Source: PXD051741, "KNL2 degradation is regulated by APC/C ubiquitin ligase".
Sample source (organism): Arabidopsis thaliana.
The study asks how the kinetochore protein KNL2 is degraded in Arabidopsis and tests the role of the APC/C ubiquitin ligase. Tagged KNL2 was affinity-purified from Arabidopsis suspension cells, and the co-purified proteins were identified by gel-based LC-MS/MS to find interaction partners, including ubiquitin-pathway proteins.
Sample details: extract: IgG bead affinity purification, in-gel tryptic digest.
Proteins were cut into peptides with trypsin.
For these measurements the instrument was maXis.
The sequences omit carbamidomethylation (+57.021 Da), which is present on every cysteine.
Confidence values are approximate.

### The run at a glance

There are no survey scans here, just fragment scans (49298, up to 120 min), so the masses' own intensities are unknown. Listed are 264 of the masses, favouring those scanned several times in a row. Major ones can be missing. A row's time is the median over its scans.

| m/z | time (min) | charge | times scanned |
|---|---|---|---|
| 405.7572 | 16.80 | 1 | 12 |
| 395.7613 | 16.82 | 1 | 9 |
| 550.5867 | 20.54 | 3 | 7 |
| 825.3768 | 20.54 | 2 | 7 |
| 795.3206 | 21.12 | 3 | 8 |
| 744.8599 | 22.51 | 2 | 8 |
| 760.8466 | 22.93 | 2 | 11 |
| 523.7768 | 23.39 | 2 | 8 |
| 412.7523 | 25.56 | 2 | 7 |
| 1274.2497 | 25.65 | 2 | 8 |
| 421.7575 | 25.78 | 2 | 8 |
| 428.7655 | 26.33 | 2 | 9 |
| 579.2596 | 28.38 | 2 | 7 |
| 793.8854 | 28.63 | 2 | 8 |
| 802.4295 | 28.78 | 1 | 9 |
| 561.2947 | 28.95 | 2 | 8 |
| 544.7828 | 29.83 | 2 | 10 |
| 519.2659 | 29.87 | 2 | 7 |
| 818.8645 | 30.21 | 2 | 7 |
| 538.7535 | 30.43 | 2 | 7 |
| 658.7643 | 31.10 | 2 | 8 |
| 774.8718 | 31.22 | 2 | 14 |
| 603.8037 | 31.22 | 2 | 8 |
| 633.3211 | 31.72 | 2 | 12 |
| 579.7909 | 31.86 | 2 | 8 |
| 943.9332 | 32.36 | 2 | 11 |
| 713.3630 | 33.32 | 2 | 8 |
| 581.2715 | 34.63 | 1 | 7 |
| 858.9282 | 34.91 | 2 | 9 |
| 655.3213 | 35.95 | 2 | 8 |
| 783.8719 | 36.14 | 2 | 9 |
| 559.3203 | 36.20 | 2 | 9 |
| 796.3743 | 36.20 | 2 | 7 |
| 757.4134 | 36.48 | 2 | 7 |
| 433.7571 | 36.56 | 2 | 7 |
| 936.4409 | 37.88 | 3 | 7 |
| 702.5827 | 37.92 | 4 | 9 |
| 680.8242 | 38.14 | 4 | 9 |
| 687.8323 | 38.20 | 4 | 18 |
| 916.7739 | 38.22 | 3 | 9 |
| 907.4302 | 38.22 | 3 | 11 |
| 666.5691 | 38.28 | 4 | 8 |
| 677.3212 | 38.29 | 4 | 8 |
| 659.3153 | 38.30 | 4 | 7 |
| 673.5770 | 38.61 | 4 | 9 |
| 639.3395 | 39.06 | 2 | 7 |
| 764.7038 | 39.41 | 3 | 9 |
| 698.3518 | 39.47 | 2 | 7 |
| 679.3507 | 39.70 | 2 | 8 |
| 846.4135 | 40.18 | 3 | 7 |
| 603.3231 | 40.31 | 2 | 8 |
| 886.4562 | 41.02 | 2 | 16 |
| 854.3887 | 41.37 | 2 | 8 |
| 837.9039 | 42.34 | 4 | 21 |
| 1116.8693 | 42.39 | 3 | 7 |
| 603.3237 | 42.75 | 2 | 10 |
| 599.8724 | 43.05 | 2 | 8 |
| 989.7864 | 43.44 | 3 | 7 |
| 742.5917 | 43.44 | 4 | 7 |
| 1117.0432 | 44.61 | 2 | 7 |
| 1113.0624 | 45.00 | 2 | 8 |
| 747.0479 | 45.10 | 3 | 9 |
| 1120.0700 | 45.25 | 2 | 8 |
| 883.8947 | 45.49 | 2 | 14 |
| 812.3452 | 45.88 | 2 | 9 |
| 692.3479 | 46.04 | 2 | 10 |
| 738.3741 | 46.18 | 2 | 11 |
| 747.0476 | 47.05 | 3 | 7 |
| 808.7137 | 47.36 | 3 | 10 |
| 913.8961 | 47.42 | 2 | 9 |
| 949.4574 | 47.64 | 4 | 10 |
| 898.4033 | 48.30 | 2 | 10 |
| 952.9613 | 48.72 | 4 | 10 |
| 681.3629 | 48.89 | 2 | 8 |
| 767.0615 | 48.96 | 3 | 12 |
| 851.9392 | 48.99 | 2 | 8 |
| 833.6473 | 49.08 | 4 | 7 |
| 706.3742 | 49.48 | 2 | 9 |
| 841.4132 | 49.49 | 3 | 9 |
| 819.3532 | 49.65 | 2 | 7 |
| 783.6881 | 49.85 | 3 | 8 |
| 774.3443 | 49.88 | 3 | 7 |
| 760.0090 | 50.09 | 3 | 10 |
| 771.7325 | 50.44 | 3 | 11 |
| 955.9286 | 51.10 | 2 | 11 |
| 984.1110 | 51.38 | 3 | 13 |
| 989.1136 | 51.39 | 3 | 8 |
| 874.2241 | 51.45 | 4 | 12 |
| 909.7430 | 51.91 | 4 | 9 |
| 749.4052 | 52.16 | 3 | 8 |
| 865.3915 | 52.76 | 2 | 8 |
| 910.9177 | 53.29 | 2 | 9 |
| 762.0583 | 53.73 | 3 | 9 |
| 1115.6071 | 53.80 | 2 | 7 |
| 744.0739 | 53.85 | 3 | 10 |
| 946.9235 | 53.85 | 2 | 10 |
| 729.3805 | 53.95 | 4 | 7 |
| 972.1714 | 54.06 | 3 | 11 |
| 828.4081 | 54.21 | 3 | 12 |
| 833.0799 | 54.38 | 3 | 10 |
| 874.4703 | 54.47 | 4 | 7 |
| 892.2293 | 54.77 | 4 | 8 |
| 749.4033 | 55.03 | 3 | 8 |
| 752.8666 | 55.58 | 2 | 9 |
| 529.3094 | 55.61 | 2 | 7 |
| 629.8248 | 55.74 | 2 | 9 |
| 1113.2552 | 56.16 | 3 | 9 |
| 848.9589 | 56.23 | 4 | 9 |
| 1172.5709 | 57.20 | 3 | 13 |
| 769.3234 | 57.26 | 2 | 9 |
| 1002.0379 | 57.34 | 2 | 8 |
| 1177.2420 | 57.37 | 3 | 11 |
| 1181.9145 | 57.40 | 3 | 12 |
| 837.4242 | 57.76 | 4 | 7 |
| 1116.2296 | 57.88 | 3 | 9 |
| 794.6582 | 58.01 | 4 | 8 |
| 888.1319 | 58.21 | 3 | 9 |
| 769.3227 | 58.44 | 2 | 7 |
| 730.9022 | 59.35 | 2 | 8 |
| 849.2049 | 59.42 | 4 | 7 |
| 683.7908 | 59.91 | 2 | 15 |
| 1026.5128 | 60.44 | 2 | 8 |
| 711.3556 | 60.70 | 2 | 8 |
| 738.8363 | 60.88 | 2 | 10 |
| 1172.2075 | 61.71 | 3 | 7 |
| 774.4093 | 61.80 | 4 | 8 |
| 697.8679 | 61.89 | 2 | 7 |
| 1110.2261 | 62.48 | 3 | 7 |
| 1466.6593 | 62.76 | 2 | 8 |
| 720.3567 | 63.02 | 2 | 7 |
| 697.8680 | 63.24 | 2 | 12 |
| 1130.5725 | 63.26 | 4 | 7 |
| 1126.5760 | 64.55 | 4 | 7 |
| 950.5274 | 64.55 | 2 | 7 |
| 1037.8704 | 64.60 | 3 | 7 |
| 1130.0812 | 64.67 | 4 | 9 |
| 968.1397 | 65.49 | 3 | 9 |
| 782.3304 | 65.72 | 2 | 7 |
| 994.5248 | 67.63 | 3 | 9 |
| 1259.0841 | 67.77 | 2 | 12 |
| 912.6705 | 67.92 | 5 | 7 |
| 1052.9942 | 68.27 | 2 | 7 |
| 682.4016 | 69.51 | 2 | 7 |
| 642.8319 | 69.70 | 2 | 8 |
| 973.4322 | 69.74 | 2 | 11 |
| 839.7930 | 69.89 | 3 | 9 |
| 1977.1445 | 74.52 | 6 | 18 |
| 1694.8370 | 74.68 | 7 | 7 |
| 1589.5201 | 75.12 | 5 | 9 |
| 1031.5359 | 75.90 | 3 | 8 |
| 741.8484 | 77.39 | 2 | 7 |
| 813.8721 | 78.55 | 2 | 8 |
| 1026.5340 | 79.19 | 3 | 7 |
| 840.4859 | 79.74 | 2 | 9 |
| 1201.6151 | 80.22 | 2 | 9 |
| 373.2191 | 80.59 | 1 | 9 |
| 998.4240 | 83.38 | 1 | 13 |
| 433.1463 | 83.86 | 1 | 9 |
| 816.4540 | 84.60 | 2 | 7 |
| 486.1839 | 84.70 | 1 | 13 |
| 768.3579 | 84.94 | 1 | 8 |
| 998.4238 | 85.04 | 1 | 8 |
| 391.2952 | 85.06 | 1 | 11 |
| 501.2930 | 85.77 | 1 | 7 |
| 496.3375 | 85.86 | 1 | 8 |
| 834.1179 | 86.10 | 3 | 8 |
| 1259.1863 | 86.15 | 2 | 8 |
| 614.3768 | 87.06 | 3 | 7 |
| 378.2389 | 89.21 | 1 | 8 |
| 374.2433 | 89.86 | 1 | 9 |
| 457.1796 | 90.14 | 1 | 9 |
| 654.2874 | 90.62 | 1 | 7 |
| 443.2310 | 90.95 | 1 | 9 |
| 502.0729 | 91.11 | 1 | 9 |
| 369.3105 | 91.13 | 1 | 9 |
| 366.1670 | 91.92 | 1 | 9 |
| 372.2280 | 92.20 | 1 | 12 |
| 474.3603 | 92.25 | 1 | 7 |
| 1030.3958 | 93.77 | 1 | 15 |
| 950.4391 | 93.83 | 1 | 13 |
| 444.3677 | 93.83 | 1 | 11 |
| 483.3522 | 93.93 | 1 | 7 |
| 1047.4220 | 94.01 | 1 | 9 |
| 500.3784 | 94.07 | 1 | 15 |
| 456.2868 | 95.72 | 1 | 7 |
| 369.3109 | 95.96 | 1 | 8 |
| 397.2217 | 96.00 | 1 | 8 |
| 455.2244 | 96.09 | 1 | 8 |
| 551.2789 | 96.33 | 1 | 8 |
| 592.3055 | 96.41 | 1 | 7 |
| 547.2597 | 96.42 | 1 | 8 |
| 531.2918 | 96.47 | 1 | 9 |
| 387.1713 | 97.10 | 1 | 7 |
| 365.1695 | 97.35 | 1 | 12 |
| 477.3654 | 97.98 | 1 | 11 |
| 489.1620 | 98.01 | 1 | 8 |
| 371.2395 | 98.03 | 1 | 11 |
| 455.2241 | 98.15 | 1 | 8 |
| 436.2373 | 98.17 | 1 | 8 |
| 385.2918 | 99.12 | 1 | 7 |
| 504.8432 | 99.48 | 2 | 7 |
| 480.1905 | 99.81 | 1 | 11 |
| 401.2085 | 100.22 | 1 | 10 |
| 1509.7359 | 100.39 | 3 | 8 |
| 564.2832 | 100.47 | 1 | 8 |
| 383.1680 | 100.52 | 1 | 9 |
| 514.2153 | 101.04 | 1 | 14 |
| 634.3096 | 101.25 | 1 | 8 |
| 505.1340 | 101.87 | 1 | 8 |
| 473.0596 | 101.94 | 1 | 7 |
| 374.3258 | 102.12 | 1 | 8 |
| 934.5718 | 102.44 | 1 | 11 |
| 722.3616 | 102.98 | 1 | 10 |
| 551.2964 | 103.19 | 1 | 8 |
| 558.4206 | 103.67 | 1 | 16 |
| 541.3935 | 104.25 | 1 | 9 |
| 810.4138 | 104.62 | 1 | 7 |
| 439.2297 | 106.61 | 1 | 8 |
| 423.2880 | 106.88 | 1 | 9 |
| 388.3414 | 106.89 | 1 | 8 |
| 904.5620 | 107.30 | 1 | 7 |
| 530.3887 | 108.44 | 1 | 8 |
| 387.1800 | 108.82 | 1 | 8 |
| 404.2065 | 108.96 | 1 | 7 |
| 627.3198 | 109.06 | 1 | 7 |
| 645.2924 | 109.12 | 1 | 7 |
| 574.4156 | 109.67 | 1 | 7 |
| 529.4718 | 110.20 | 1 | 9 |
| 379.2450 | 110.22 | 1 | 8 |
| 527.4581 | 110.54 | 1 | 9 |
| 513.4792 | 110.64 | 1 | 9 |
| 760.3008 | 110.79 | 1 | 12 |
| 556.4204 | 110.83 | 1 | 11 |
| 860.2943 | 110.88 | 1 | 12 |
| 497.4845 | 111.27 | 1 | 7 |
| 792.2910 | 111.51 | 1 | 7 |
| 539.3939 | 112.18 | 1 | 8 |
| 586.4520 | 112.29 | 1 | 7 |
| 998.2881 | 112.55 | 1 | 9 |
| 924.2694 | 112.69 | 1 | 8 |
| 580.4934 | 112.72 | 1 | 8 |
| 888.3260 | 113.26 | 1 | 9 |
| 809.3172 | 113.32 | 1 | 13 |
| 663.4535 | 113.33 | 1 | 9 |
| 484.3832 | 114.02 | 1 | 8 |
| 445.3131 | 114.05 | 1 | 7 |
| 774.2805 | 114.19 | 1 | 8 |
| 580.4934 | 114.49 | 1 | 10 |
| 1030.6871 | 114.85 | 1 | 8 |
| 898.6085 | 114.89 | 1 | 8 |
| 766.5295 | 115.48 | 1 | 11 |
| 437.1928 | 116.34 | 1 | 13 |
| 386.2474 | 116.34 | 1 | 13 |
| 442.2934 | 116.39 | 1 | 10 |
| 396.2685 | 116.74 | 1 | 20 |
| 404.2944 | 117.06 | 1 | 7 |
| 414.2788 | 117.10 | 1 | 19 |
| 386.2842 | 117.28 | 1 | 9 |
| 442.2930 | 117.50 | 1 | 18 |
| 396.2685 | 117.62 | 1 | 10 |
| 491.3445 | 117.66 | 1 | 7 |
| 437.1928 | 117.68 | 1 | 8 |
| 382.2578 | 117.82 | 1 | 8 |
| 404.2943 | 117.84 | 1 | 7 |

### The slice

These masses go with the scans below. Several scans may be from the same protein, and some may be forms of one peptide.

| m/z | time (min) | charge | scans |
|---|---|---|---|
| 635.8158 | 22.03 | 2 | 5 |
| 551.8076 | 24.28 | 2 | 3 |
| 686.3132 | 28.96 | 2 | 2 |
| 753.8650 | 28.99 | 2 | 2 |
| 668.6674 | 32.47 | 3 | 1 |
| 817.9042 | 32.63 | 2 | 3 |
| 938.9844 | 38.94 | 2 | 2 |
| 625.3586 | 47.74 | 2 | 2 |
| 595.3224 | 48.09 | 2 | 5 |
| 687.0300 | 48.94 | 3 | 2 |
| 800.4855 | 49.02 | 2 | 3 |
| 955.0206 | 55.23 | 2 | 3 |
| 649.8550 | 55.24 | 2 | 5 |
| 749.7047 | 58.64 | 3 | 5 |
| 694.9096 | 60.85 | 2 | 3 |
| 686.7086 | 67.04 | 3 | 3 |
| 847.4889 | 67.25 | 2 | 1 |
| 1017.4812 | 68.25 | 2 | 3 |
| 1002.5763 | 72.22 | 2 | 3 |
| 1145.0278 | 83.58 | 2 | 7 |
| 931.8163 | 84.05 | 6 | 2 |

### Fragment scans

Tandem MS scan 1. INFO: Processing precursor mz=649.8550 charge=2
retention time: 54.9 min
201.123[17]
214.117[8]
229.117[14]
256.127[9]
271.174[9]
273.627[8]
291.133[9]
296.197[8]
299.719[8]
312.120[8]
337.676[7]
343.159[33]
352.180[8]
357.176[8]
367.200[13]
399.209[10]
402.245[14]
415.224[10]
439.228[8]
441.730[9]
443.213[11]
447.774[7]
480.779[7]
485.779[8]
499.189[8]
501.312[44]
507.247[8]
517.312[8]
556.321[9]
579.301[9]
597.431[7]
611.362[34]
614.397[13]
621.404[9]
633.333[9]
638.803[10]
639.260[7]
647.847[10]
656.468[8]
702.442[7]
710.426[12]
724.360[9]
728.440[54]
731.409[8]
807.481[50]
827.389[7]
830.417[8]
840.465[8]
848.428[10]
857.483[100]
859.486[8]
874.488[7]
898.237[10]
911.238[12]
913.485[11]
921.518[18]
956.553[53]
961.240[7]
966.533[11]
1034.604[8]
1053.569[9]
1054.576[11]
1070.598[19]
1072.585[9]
Likeliest peptide: DINVENLVNLR
Certainty: 0.99
From: a variant or close relative of Protein TIC110, chloroplastic (TIC110, Q8LPR9)
What each peak is:
201.123 → a2
214.117 → internal NV
229.117 → b2
271.174 → y2-NH3
343.159 → b3
357.176 → internal ENL
402.245 → y3
501.312 → y4
614.397 → y5
728.440 → y6
840.465 → y7-NH3
857.483 → y7
956.553 → y8
1053.569 → y9-NH3
1054.576 → y9-NH3 M+1
1070.598 → y9

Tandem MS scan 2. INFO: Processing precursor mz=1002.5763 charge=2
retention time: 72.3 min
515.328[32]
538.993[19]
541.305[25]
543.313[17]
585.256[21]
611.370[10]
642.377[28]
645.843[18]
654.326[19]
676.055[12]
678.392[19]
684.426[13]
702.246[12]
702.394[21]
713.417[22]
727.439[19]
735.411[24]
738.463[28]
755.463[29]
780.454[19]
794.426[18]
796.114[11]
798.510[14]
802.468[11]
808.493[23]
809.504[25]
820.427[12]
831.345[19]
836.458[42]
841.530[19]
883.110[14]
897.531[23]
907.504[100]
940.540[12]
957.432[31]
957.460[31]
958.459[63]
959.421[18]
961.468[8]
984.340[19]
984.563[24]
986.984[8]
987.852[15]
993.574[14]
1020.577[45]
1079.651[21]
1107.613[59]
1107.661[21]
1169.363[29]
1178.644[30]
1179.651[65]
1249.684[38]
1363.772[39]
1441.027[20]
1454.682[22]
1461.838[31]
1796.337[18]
Likeliest peptide: LATSAVVLAASLATGYGLGLR
Certainty: 0.99
From: Protein TIC110, chloroplastic (TIC110, Q8LPR9)
What each peak is:
515.328 → y5
543.313 → b6
642.377 → b7
678.392 → y6
735.411 → y7
755.463 → b8
808.493 → b9-H2O
836.458 → y8
897.531 → b10
907.504 → y9
984.563 → b11
993.574 → precursor-H2O++
1020.577 → y10
1079.651 → b12-H2O
1107.613 → y11
1178.644 → y12
1249.684 → y13
1461.838 → y15

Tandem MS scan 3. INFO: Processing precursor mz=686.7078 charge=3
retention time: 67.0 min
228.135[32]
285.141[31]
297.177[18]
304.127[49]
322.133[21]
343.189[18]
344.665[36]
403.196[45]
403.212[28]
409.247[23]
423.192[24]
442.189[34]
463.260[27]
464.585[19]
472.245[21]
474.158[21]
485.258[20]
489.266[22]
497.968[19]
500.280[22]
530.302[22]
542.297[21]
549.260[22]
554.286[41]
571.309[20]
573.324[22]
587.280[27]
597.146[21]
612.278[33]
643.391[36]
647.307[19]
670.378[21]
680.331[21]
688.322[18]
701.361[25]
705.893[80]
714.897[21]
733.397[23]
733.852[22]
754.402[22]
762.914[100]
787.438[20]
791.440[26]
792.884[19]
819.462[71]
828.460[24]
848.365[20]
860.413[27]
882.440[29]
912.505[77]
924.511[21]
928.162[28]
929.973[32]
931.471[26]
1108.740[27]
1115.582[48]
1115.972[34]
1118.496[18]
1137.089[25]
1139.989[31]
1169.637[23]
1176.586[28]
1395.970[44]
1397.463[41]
Likeliest peptide: FSSVINAGILEHFLNAAVR
Certainty: 0.99
From: ARM repeat superfamily protein (At1g26170, F4IE40)
What each peak is:
304.127 → b3-H2O
403.196 → b4-H2O
530.302 → y5
643.391 → y6
670.378 → y12++
701.361 → b7-H2O
705.893 → y13++
754.402 → y14-NH3++
762.914 → y14++
819.462 → y15++
912.505 → y17++
1169.637 → y10

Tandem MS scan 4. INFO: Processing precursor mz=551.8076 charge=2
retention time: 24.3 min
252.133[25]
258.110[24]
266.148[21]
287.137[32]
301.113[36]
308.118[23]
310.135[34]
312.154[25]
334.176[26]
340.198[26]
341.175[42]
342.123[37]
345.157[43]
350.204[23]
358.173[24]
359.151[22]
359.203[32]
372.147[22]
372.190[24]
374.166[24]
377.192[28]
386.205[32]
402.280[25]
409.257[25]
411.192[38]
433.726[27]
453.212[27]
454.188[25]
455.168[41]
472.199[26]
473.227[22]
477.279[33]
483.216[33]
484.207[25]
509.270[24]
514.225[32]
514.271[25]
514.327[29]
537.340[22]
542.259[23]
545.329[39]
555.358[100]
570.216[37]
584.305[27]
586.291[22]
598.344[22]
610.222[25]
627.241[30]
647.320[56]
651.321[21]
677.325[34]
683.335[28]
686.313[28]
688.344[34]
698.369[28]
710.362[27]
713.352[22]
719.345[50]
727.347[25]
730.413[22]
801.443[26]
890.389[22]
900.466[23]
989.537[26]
Likeliest peptide: LSTANADIVAK
Certainty: 0.90
From: Filament-like plant protein 4 (FPP4, Q0WSY2)
What each peak is:
545.329 → y5
730.413 → y7
801.443 → y8
989.537 → y10

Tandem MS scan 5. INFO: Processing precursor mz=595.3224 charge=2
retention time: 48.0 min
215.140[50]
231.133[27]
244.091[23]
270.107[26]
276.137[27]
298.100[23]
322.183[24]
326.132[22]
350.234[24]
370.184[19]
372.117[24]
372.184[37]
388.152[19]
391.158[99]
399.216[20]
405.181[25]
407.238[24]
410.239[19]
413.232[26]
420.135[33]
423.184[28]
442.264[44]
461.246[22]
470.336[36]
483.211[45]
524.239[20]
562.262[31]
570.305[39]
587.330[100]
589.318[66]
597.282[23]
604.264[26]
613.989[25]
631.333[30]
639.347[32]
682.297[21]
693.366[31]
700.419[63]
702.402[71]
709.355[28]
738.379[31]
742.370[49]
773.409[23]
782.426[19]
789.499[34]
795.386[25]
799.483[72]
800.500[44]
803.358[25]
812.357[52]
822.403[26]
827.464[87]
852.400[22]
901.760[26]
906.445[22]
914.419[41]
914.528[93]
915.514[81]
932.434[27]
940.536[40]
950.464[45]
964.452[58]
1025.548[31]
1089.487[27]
Likeliest peptide: FQDVLPAMIR
Certainty: 0.90
From: Emb2734 (AXX17_At5g19740, A0A178UQ41)
What each peak is:
276.137 → b2
391.158 → b3
570.305 → y5-NH3
587.330 → y5
700.419 → y6
799.483 → y7
914.528 → y8
1025.548 → y9-NH3

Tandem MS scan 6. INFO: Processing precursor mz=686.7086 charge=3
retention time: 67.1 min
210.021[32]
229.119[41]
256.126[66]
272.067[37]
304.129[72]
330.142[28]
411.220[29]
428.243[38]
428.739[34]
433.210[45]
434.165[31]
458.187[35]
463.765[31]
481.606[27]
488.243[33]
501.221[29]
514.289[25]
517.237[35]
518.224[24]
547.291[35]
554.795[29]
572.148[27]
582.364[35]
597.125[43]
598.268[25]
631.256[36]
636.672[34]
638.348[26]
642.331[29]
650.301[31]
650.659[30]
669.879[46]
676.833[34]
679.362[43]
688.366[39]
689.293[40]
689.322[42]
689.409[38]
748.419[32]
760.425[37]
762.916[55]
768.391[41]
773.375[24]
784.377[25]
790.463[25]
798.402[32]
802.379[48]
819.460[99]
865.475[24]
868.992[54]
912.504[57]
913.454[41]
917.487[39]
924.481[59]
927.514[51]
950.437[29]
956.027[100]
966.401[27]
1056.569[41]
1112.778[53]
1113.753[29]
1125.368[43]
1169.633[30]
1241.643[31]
Same precursor as scan 3 and at about the same time. Shared peaks include scan 3's y10, y14++, y15++ and y17++.
Likeliest peptide: FSSVINAGILEHFLNAAVR
Certainty: 0.99
From: ARM repeat superfamily protein (At1g26170, F4IE40)
What each peak is:
304.129 → b3-H2O
762.916 → y14++
790.463 → y7
819.460 → y15++
868.992 → y16++
912.504 → y17++
927.514 → y8
956.027 → y18++
1056.569 → y9
1169.633 → y10

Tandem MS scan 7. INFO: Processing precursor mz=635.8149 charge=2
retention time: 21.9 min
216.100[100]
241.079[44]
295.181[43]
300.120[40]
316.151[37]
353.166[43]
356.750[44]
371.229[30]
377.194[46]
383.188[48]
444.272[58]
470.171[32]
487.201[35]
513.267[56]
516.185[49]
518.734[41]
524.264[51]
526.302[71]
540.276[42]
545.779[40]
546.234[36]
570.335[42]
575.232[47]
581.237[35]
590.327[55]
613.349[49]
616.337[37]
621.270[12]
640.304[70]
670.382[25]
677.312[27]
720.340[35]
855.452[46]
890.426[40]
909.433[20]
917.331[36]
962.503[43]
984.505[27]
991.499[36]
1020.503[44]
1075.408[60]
Likeliest peptide: SQAESEIEHLK
Certainty: 0.60
From: Filament-like plant protein 4 (FPP4, Q0WSY2), if the peptide is right
What each peak is:
216.100 → b2
526.302 → y4
855.452 → y7
984.505 → y8

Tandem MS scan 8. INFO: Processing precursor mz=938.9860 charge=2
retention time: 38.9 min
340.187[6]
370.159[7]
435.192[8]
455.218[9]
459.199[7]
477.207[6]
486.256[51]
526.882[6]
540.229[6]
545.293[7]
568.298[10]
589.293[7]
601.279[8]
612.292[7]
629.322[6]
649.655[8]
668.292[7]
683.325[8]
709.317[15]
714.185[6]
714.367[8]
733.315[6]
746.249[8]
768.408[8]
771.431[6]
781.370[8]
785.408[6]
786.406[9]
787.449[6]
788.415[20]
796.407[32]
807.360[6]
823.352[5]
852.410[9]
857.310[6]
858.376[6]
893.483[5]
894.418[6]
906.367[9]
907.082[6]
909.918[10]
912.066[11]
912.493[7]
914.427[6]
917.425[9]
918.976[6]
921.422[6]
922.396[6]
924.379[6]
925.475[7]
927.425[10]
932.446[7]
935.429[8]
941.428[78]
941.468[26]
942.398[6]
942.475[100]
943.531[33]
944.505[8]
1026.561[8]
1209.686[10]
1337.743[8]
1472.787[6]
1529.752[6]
Likeliest peptide: STLKPEQQLALQSM(+15.99)LSS
Certainty: 0.90
From: Emb2734 (AXX17_At5g19740, A0A178UQ41)
What each peak is:
435.192 → y4-H2O
540.229 → y5
668.292 → y6
781.370 → y7
786.406 → b14++
788.415 → y14++
852.410 → y8
912.493 → b8
1209.686 → b11
1337.743 → b12

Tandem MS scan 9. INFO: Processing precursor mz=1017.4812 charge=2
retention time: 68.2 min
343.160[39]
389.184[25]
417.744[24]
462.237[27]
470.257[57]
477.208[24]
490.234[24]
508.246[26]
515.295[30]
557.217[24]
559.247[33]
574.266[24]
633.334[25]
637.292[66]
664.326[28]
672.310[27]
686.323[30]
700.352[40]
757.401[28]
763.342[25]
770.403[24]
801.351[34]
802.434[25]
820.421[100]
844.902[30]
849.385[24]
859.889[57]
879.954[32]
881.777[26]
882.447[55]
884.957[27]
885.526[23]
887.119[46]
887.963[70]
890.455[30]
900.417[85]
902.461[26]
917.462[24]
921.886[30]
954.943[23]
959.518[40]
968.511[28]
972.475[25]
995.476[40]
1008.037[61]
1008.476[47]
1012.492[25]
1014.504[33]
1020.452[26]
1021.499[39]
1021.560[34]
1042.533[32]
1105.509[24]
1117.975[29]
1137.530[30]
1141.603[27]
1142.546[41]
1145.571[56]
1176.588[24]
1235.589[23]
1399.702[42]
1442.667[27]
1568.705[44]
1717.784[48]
Likeliest peptide: not identified

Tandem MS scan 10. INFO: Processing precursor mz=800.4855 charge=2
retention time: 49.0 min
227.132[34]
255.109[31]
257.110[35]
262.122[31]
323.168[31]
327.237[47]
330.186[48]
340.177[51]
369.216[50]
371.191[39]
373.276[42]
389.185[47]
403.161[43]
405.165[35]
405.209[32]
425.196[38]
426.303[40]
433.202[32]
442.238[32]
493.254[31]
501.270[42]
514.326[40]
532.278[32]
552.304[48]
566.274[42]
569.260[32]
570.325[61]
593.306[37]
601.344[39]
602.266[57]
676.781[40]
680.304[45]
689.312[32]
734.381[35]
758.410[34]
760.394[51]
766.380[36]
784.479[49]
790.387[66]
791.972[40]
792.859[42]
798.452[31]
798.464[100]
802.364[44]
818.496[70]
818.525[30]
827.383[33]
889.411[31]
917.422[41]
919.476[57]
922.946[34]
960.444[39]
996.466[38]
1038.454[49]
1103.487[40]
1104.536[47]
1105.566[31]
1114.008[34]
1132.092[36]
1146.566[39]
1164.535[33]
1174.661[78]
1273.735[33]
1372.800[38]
Likeliest peptide: KVVVENISSALSILK
Certainty: 0.90
From: Protein TIC110, chloroplastic (TIC110, Q8LPR9)
What each peak is:
327.237 → b3
373.276 → y3
426.303 → b4
791.972 → precursor-NH3++
818.496 → y8
1174.661 → y11
1273.735 → y12
1372.800 → y13

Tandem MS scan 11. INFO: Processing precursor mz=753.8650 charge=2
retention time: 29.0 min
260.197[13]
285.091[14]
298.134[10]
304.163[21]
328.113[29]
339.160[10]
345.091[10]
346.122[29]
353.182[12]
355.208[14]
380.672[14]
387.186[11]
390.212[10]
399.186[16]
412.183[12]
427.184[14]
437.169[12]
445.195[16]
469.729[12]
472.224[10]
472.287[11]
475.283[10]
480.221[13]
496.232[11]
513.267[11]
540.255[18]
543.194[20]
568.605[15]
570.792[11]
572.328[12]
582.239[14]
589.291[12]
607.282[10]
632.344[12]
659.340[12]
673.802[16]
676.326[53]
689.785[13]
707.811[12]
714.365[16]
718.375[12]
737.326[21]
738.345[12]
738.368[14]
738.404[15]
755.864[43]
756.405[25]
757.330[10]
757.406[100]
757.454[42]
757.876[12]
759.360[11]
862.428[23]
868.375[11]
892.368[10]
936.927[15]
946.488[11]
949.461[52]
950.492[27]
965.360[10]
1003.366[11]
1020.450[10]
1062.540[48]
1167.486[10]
Likeliest peptide: ESEVLSSVSPTESR
Certainty: 0.90
From: Translocase of chloroplast 120, chloroplastic (TOC120, Q9LUS2)
What each peak is:
328.113 → b3-H2O
346.122 → b3
427.184 → b4-H2O
445.195 → b4
589.291 → y5
676.326 → y6
862.428 → y8
949.461 → y9
1062.540 → y10

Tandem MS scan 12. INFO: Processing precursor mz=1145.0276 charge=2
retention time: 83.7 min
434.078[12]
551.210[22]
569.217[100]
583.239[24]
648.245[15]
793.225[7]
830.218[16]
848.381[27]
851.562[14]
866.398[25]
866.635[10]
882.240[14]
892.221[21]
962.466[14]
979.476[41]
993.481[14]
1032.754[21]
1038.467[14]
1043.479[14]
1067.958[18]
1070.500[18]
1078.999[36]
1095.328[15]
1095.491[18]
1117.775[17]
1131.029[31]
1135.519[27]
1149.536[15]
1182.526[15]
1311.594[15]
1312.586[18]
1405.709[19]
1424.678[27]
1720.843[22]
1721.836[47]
Likeliest peptide: TFVGTPFWM(+15.99)APEVIQNSEGY
Certainty: 0.30
From: non-specific serine/threonine protein kinase (Q9MAI7), if the peptide is right
What each peak is:
551.210 → y5-H2O
569.217 → y5
1038.467 → y9
1135.519 → y10
1720.843 → b15

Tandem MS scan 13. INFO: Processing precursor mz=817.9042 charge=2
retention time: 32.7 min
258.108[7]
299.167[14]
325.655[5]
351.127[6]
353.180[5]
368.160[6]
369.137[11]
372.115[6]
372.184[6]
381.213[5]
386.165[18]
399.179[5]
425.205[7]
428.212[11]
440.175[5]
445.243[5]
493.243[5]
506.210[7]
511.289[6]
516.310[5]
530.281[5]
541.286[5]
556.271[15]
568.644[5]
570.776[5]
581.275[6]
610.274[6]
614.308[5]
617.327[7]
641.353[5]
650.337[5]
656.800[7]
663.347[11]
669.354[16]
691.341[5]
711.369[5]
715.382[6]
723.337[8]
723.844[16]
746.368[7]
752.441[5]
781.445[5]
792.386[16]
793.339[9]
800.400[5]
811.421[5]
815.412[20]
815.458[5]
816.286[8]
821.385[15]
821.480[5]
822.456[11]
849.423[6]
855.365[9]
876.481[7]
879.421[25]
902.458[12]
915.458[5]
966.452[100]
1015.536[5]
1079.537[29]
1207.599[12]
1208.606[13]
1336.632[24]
Likeliest peptide: AVQEQLSSEM(+15.99)EVLR
Certainty: 0.99
From: Guanylate-binding family protein (GBPL3, F4KG14)
What each peak is:
258.108 → internal QE
299.167 → b3
386.165 → internal QEQ
428.212 → b4
516.310 → y4
556.271 → b5
663.347 → y5
669.354 → b6
723.844 → y12-H2O++
792.386 → y6
879.421 → y7
902.458 → y8-CH4SO
966.452 → y8
1015.536 → y9-CH4SO
1079.537 → y9
1207.599 → y10
1208.606 → y10 M+1
1336.632 → y11

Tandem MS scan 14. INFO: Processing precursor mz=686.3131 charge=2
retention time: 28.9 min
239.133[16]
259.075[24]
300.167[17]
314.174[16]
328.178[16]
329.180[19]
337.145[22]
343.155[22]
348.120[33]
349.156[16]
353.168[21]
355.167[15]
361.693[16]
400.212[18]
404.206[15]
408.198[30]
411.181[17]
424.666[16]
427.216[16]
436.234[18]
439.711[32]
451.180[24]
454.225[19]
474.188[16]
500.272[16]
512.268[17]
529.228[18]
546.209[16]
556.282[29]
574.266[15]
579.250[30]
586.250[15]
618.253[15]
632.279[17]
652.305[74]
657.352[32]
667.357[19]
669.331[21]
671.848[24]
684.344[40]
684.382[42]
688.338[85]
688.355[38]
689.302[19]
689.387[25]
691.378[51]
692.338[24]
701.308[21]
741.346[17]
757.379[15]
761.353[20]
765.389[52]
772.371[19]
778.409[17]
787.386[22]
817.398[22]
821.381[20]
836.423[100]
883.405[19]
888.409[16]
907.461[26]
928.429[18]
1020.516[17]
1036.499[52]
Likeliest peptide: STM(+15.99)EAAISEFNR
Certainty: 0.99
From: Brefeldin A-inhibited guanine nucleotide-exchange protein 5 (BIG5, F4IXW2)
What each peak is:
436.234 → y3
652.305 → y5
765.389 → y6
836.423 → y7
907.461 → y8
1036.499 → y9

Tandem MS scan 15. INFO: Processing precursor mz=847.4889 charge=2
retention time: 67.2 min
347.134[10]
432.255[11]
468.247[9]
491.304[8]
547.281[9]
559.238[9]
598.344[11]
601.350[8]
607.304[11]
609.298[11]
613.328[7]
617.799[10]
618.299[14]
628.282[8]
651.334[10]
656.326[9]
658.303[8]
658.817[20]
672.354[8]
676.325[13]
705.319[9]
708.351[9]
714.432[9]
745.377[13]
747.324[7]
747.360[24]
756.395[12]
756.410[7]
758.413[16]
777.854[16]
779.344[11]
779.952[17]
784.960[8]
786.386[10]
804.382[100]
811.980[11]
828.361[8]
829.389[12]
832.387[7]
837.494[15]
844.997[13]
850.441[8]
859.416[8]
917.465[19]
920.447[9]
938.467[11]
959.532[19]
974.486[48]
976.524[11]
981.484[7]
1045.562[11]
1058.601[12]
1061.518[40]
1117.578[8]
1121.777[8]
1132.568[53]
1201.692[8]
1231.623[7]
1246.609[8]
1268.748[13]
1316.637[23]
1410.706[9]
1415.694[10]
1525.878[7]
Likeliest peptide: APLSGPLVIAETLGDLK
Certainty: 0.90
From: PWWP domain-containing protein 1 (PDP1, F4K4D6)
What each peak is:
811.980 → y16++
959.532 → y9
1058.601 → y10
1268.748 → y12
1525.878 → y15

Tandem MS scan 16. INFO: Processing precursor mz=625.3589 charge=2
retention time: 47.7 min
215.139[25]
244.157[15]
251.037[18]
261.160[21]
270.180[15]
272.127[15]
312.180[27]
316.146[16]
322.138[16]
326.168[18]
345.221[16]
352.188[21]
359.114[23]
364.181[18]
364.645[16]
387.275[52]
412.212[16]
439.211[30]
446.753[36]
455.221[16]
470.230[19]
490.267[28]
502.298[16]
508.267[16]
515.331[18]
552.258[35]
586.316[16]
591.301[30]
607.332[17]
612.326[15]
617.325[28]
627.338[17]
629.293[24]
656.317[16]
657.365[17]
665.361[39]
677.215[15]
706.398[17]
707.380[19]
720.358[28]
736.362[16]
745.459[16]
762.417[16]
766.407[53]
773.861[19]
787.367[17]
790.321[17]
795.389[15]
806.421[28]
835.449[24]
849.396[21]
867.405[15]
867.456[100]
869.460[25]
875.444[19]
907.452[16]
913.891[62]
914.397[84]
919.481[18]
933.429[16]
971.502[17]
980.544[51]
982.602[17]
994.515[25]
Likeliest peptide: GVLLTTYDIVR
Certainty: 0.99
From: CHR24 (AXX17_At5g63540, A0A178UML0)
What each peak is:
270.180 → b3
387.275 → y3
502.298 → y4
665.361 → y5
766.407 → y6
867.456 → y7
980.544 → y8

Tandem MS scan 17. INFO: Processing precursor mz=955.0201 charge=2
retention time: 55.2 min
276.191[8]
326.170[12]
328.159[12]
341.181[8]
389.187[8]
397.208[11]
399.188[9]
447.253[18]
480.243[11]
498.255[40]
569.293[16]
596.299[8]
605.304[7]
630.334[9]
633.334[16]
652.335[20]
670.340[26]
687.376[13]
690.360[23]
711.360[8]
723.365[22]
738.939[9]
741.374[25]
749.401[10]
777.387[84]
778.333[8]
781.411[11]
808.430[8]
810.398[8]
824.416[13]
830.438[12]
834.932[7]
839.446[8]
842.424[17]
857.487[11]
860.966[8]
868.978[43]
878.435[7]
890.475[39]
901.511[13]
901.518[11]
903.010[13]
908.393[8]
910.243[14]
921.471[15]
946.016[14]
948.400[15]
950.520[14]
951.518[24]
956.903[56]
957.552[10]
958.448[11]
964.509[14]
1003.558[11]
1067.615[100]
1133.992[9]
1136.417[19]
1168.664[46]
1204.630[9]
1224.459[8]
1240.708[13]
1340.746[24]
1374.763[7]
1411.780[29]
Likeliest peptide: ATPEVATATPLGLGLGGLDR
Certainty: 0.90
From: Ubiquitin-like domain-containing protein (Q9FH07)
What each peak is:
326.170 → internal PEV
397.208 → internal PEVA
399.188 → b4
480.243 → b5-H2O
498.255 → b5
569.293 → b6
652.335 → b7-H2O
670.340 → b7
687.376 → y7
723.365 → b8-H2O
741.374 → b8
824.416 → b9-H2O
842.424 → b9
857.487 → y9
868.978 → y18++
921.471 → b10-H2O
946.016 → precursor-H2O++
1067.615 → y11
1168.664 → y12
1340.746 → y14
1374.763 → b15-H2O
1411.780 → y15

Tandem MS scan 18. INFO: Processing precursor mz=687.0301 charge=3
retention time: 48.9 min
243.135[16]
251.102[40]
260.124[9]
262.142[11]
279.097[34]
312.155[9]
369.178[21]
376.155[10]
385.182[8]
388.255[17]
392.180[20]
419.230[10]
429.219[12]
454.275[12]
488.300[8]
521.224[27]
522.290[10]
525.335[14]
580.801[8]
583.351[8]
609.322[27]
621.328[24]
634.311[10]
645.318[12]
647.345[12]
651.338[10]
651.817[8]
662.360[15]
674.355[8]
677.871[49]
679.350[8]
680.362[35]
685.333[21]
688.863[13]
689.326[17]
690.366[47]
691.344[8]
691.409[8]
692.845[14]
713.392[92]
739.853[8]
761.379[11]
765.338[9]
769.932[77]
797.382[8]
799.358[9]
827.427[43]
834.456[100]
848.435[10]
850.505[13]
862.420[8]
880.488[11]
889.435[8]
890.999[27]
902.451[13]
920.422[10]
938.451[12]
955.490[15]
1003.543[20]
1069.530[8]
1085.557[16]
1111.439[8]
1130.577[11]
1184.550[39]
Likeliest peptide: DYLEIALRPVQGSGGDIGAK
Certainty: 0.99
From: Guanylate-binding family protein (GBPL3, F4KG14)
What each peak is:
243.135 → internal LE
251.102 → a2
279.097 → b2
388.255 → y4
392.180 → b3
521.224 → b4
621.328 → y13++
634.311 → b5
677.871 → y14++
713.392 → y15++
761.379 → y9
769.932 → y16++
834.456 → y17++
889.435 → y10
890.999 → y18++
1085.557 → y12

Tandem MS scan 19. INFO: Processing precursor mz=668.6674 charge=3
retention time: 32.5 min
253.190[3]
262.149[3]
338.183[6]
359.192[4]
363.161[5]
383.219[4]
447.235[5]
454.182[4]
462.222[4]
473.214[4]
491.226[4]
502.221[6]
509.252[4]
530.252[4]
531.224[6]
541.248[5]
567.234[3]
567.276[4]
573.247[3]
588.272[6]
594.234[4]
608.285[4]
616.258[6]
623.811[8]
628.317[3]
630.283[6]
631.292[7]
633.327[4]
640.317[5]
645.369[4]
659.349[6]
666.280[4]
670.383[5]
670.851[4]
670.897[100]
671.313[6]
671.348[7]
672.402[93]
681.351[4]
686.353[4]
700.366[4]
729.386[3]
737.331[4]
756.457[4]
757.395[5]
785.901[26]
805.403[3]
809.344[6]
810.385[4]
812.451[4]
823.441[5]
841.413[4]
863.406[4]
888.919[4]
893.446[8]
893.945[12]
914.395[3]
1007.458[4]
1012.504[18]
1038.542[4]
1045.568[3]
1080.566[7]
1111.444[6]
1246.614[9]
Likeliest peptide: AFSQGGPLPHPATIQPDDR
Certainty: 0.90
From: Ubiquitin-like domain-containing protein (Q9FH07)
What each peak is:
473.214 → b5-H2O
491.226 → b5
502.221 → y4
531.224 → b6-NH3
623.811 → y11++
630.283 → y5
671.348 → y12-H2O++
757.395 → y14++
785.901 → y15++
841.413 → y16-NH3++
893.446 → y17++
893.945 → y17++ M+1
1012.504 → y9
1246.614 → y11

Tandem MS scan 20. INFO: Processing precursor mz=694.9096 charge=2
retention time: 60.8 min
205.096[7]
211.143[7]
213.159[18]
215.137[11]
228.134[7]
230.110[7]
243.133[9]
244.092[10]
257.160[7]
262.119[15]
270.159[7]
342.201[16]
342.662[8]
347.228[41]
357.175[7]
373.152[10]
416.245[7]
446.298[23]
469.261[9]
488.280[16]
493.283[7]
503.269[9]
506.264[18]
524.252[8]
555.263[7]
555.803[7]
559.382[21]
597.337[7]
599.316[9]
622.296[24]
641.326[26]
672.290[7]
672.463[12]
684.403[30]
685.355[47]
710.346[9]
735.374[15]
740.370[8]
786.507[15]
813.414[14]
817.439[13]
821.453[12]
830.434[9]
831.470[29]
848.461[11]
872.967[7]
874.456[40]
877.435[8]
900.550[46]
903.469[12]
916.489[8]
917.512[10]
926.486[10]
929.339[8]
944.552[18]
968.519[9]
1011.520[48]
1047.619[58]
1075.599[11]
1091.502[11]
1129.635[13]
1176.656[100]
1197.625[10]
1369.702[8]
Likeliest peptide: VLEFNNLLVSLK
Certainty: 0.99
From: Protein TIC110, chloroplastic (TIC110, Q8LPR9)
What each peak is:
213.159 → b2
342.201 → b3
347.228 → y3
446.298 → y4
559.382 → y5
672.463 → y6
786.507 → y7
813.414 → b7-NH3
830.434 → b7
900.550 → y8
926.486 → b8-NH3
1047.619 → y9
1129.635 → b10
1176.656 → y10

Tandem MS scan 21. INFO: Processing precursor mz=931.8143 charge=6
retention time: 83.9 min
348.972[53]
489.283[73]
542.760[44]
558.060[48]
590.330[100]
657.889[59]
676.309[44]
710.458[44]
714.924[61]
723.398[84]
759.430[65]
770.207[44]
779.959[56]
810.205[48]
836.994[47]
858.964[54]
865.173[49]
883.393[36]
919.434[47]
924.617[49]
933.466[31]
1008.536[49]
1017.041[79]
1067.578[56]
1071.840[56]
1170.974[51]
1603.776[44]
Likeliest peptide: none found

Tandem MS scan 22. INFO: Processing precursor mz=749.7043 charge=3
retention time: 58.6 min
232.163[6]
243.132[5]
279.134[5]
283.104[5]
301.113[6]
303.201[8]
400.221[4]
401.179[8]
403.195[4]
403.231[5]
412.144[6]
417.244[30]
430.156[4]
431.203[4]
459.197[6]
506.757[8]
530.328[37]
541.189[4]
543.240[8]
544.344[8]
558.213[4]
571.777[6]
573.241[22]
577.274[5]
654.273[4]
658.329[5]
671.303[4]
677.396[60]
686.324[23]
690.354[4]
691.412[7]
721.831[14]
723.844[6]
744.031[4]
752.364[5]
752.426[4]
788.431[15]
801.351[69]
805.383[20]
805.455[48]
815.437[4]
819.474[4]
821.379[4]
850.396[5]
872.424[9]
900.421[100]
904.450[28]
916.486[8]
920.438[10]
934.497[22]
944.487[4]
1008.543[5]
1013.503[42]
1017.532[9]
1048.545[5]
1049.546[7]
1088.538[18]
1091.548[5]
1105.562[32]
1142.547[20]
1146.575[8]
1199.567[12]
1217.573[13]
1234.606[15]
Likeliest peptide: not identified

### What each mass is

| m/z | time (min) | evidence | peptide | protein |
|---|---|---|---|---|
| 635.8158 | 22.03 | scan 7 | SQAESEIEHLK (uncertain) | FPP4, if the peptide is right |
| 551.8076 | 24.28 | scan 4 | LSTANADIVAK | FPP4 |
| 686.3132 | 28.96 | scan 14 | STM(+15.99)EAAISEFNR | BIG5 |
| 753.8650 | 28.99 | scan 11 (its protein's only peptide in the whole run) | ESEVLSSVSPTESR | TOC120 (rests on one peptide) |
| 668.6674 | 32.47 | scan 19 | AFSQGGPLPHPATIQPDDR | Ubiquitin-like domain-containing protein (Q9FH07) |
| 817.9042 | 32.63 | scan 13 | AVQEQLSSEM(+15.99)EVLR | GBPL3 |
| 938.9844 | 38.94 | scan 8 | STLKPEQQLALQSM(+15.99)LSS | Emb2734 (A0A178UQ41) |
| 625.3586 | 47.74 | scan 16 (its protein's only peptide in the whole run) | GVLLTTYDIVR | CHR24 (A0A178UML0) (rests on one peptide) |
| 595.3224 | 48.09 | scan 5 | FQDVLPAMIR | Emb2734 (A0A178UQ41) |
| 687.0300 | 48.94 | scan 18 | DYLEIALRPVQGSGGDIGAK | GBPL3 |
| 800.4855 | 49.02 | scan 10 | KVVVENISSALSILK | TIC110 |
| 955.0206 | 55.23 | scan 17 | ATPEVATATPLGLGLGGLDR | Ubiquitin-like domain-containing protein (Q9FH07) |
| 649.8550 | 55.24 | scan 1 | DINVENLVNLR | a variant or close relative of TIC110 |
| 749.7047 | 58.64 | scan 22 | unknown | - |
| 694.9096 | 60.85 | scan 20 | VLEFNNLLVSLK | TIC110 |
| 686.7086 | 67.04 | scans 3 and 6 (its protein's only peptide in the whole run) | FSSVINAGILEHFLNAAVR | ARM repeat superfamily protein (F4IE40) (rests on one peptide) |
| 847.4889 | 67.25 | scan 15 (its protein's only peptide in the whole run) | APLSGPLVIAETLGDLK | PDP1 (rests on one peptide) |
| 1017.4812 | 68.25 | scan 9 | unknown | - |
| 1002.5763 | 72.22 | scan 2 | LATSAVVLAASLATGYGLGLR | TIC110 |
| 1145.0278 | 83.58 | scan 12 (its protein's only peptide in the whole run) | TFVGTPFWM(+15.99)APEVIQNSEGY (only a guess) | non-specific serine/threonine protein kinase (Q9MAI7), if the peptide is right (rests on one peptide) |
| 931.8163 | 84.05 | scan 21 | unknown | - |

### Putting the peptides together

- Scans 1, 2, 10 and 20: 4 peptides of Protein TIC110, chloroplastic (TIC110, Q8LPR9) or of its close relatives.
- Scans 5 and 8: 2 peptides of Emb2734 (AXX17_At5g19740, A0A178UQ41). These scans cover residues 226-235 and 1100-1116 of its 1116 residues.
- Scans 13 and 18: 2 peptides of Guanylate-binding family protein (GBPL3, F4KG14). These scans cover residues 230-249 and 609-622 of its 1082 residues.
- Scans 17 and 19: 2 peptides of Ubiquitin-like domain-containing protein (Q9FH07). These scans cover residues 639-658 and 814-832 of its 902 residues.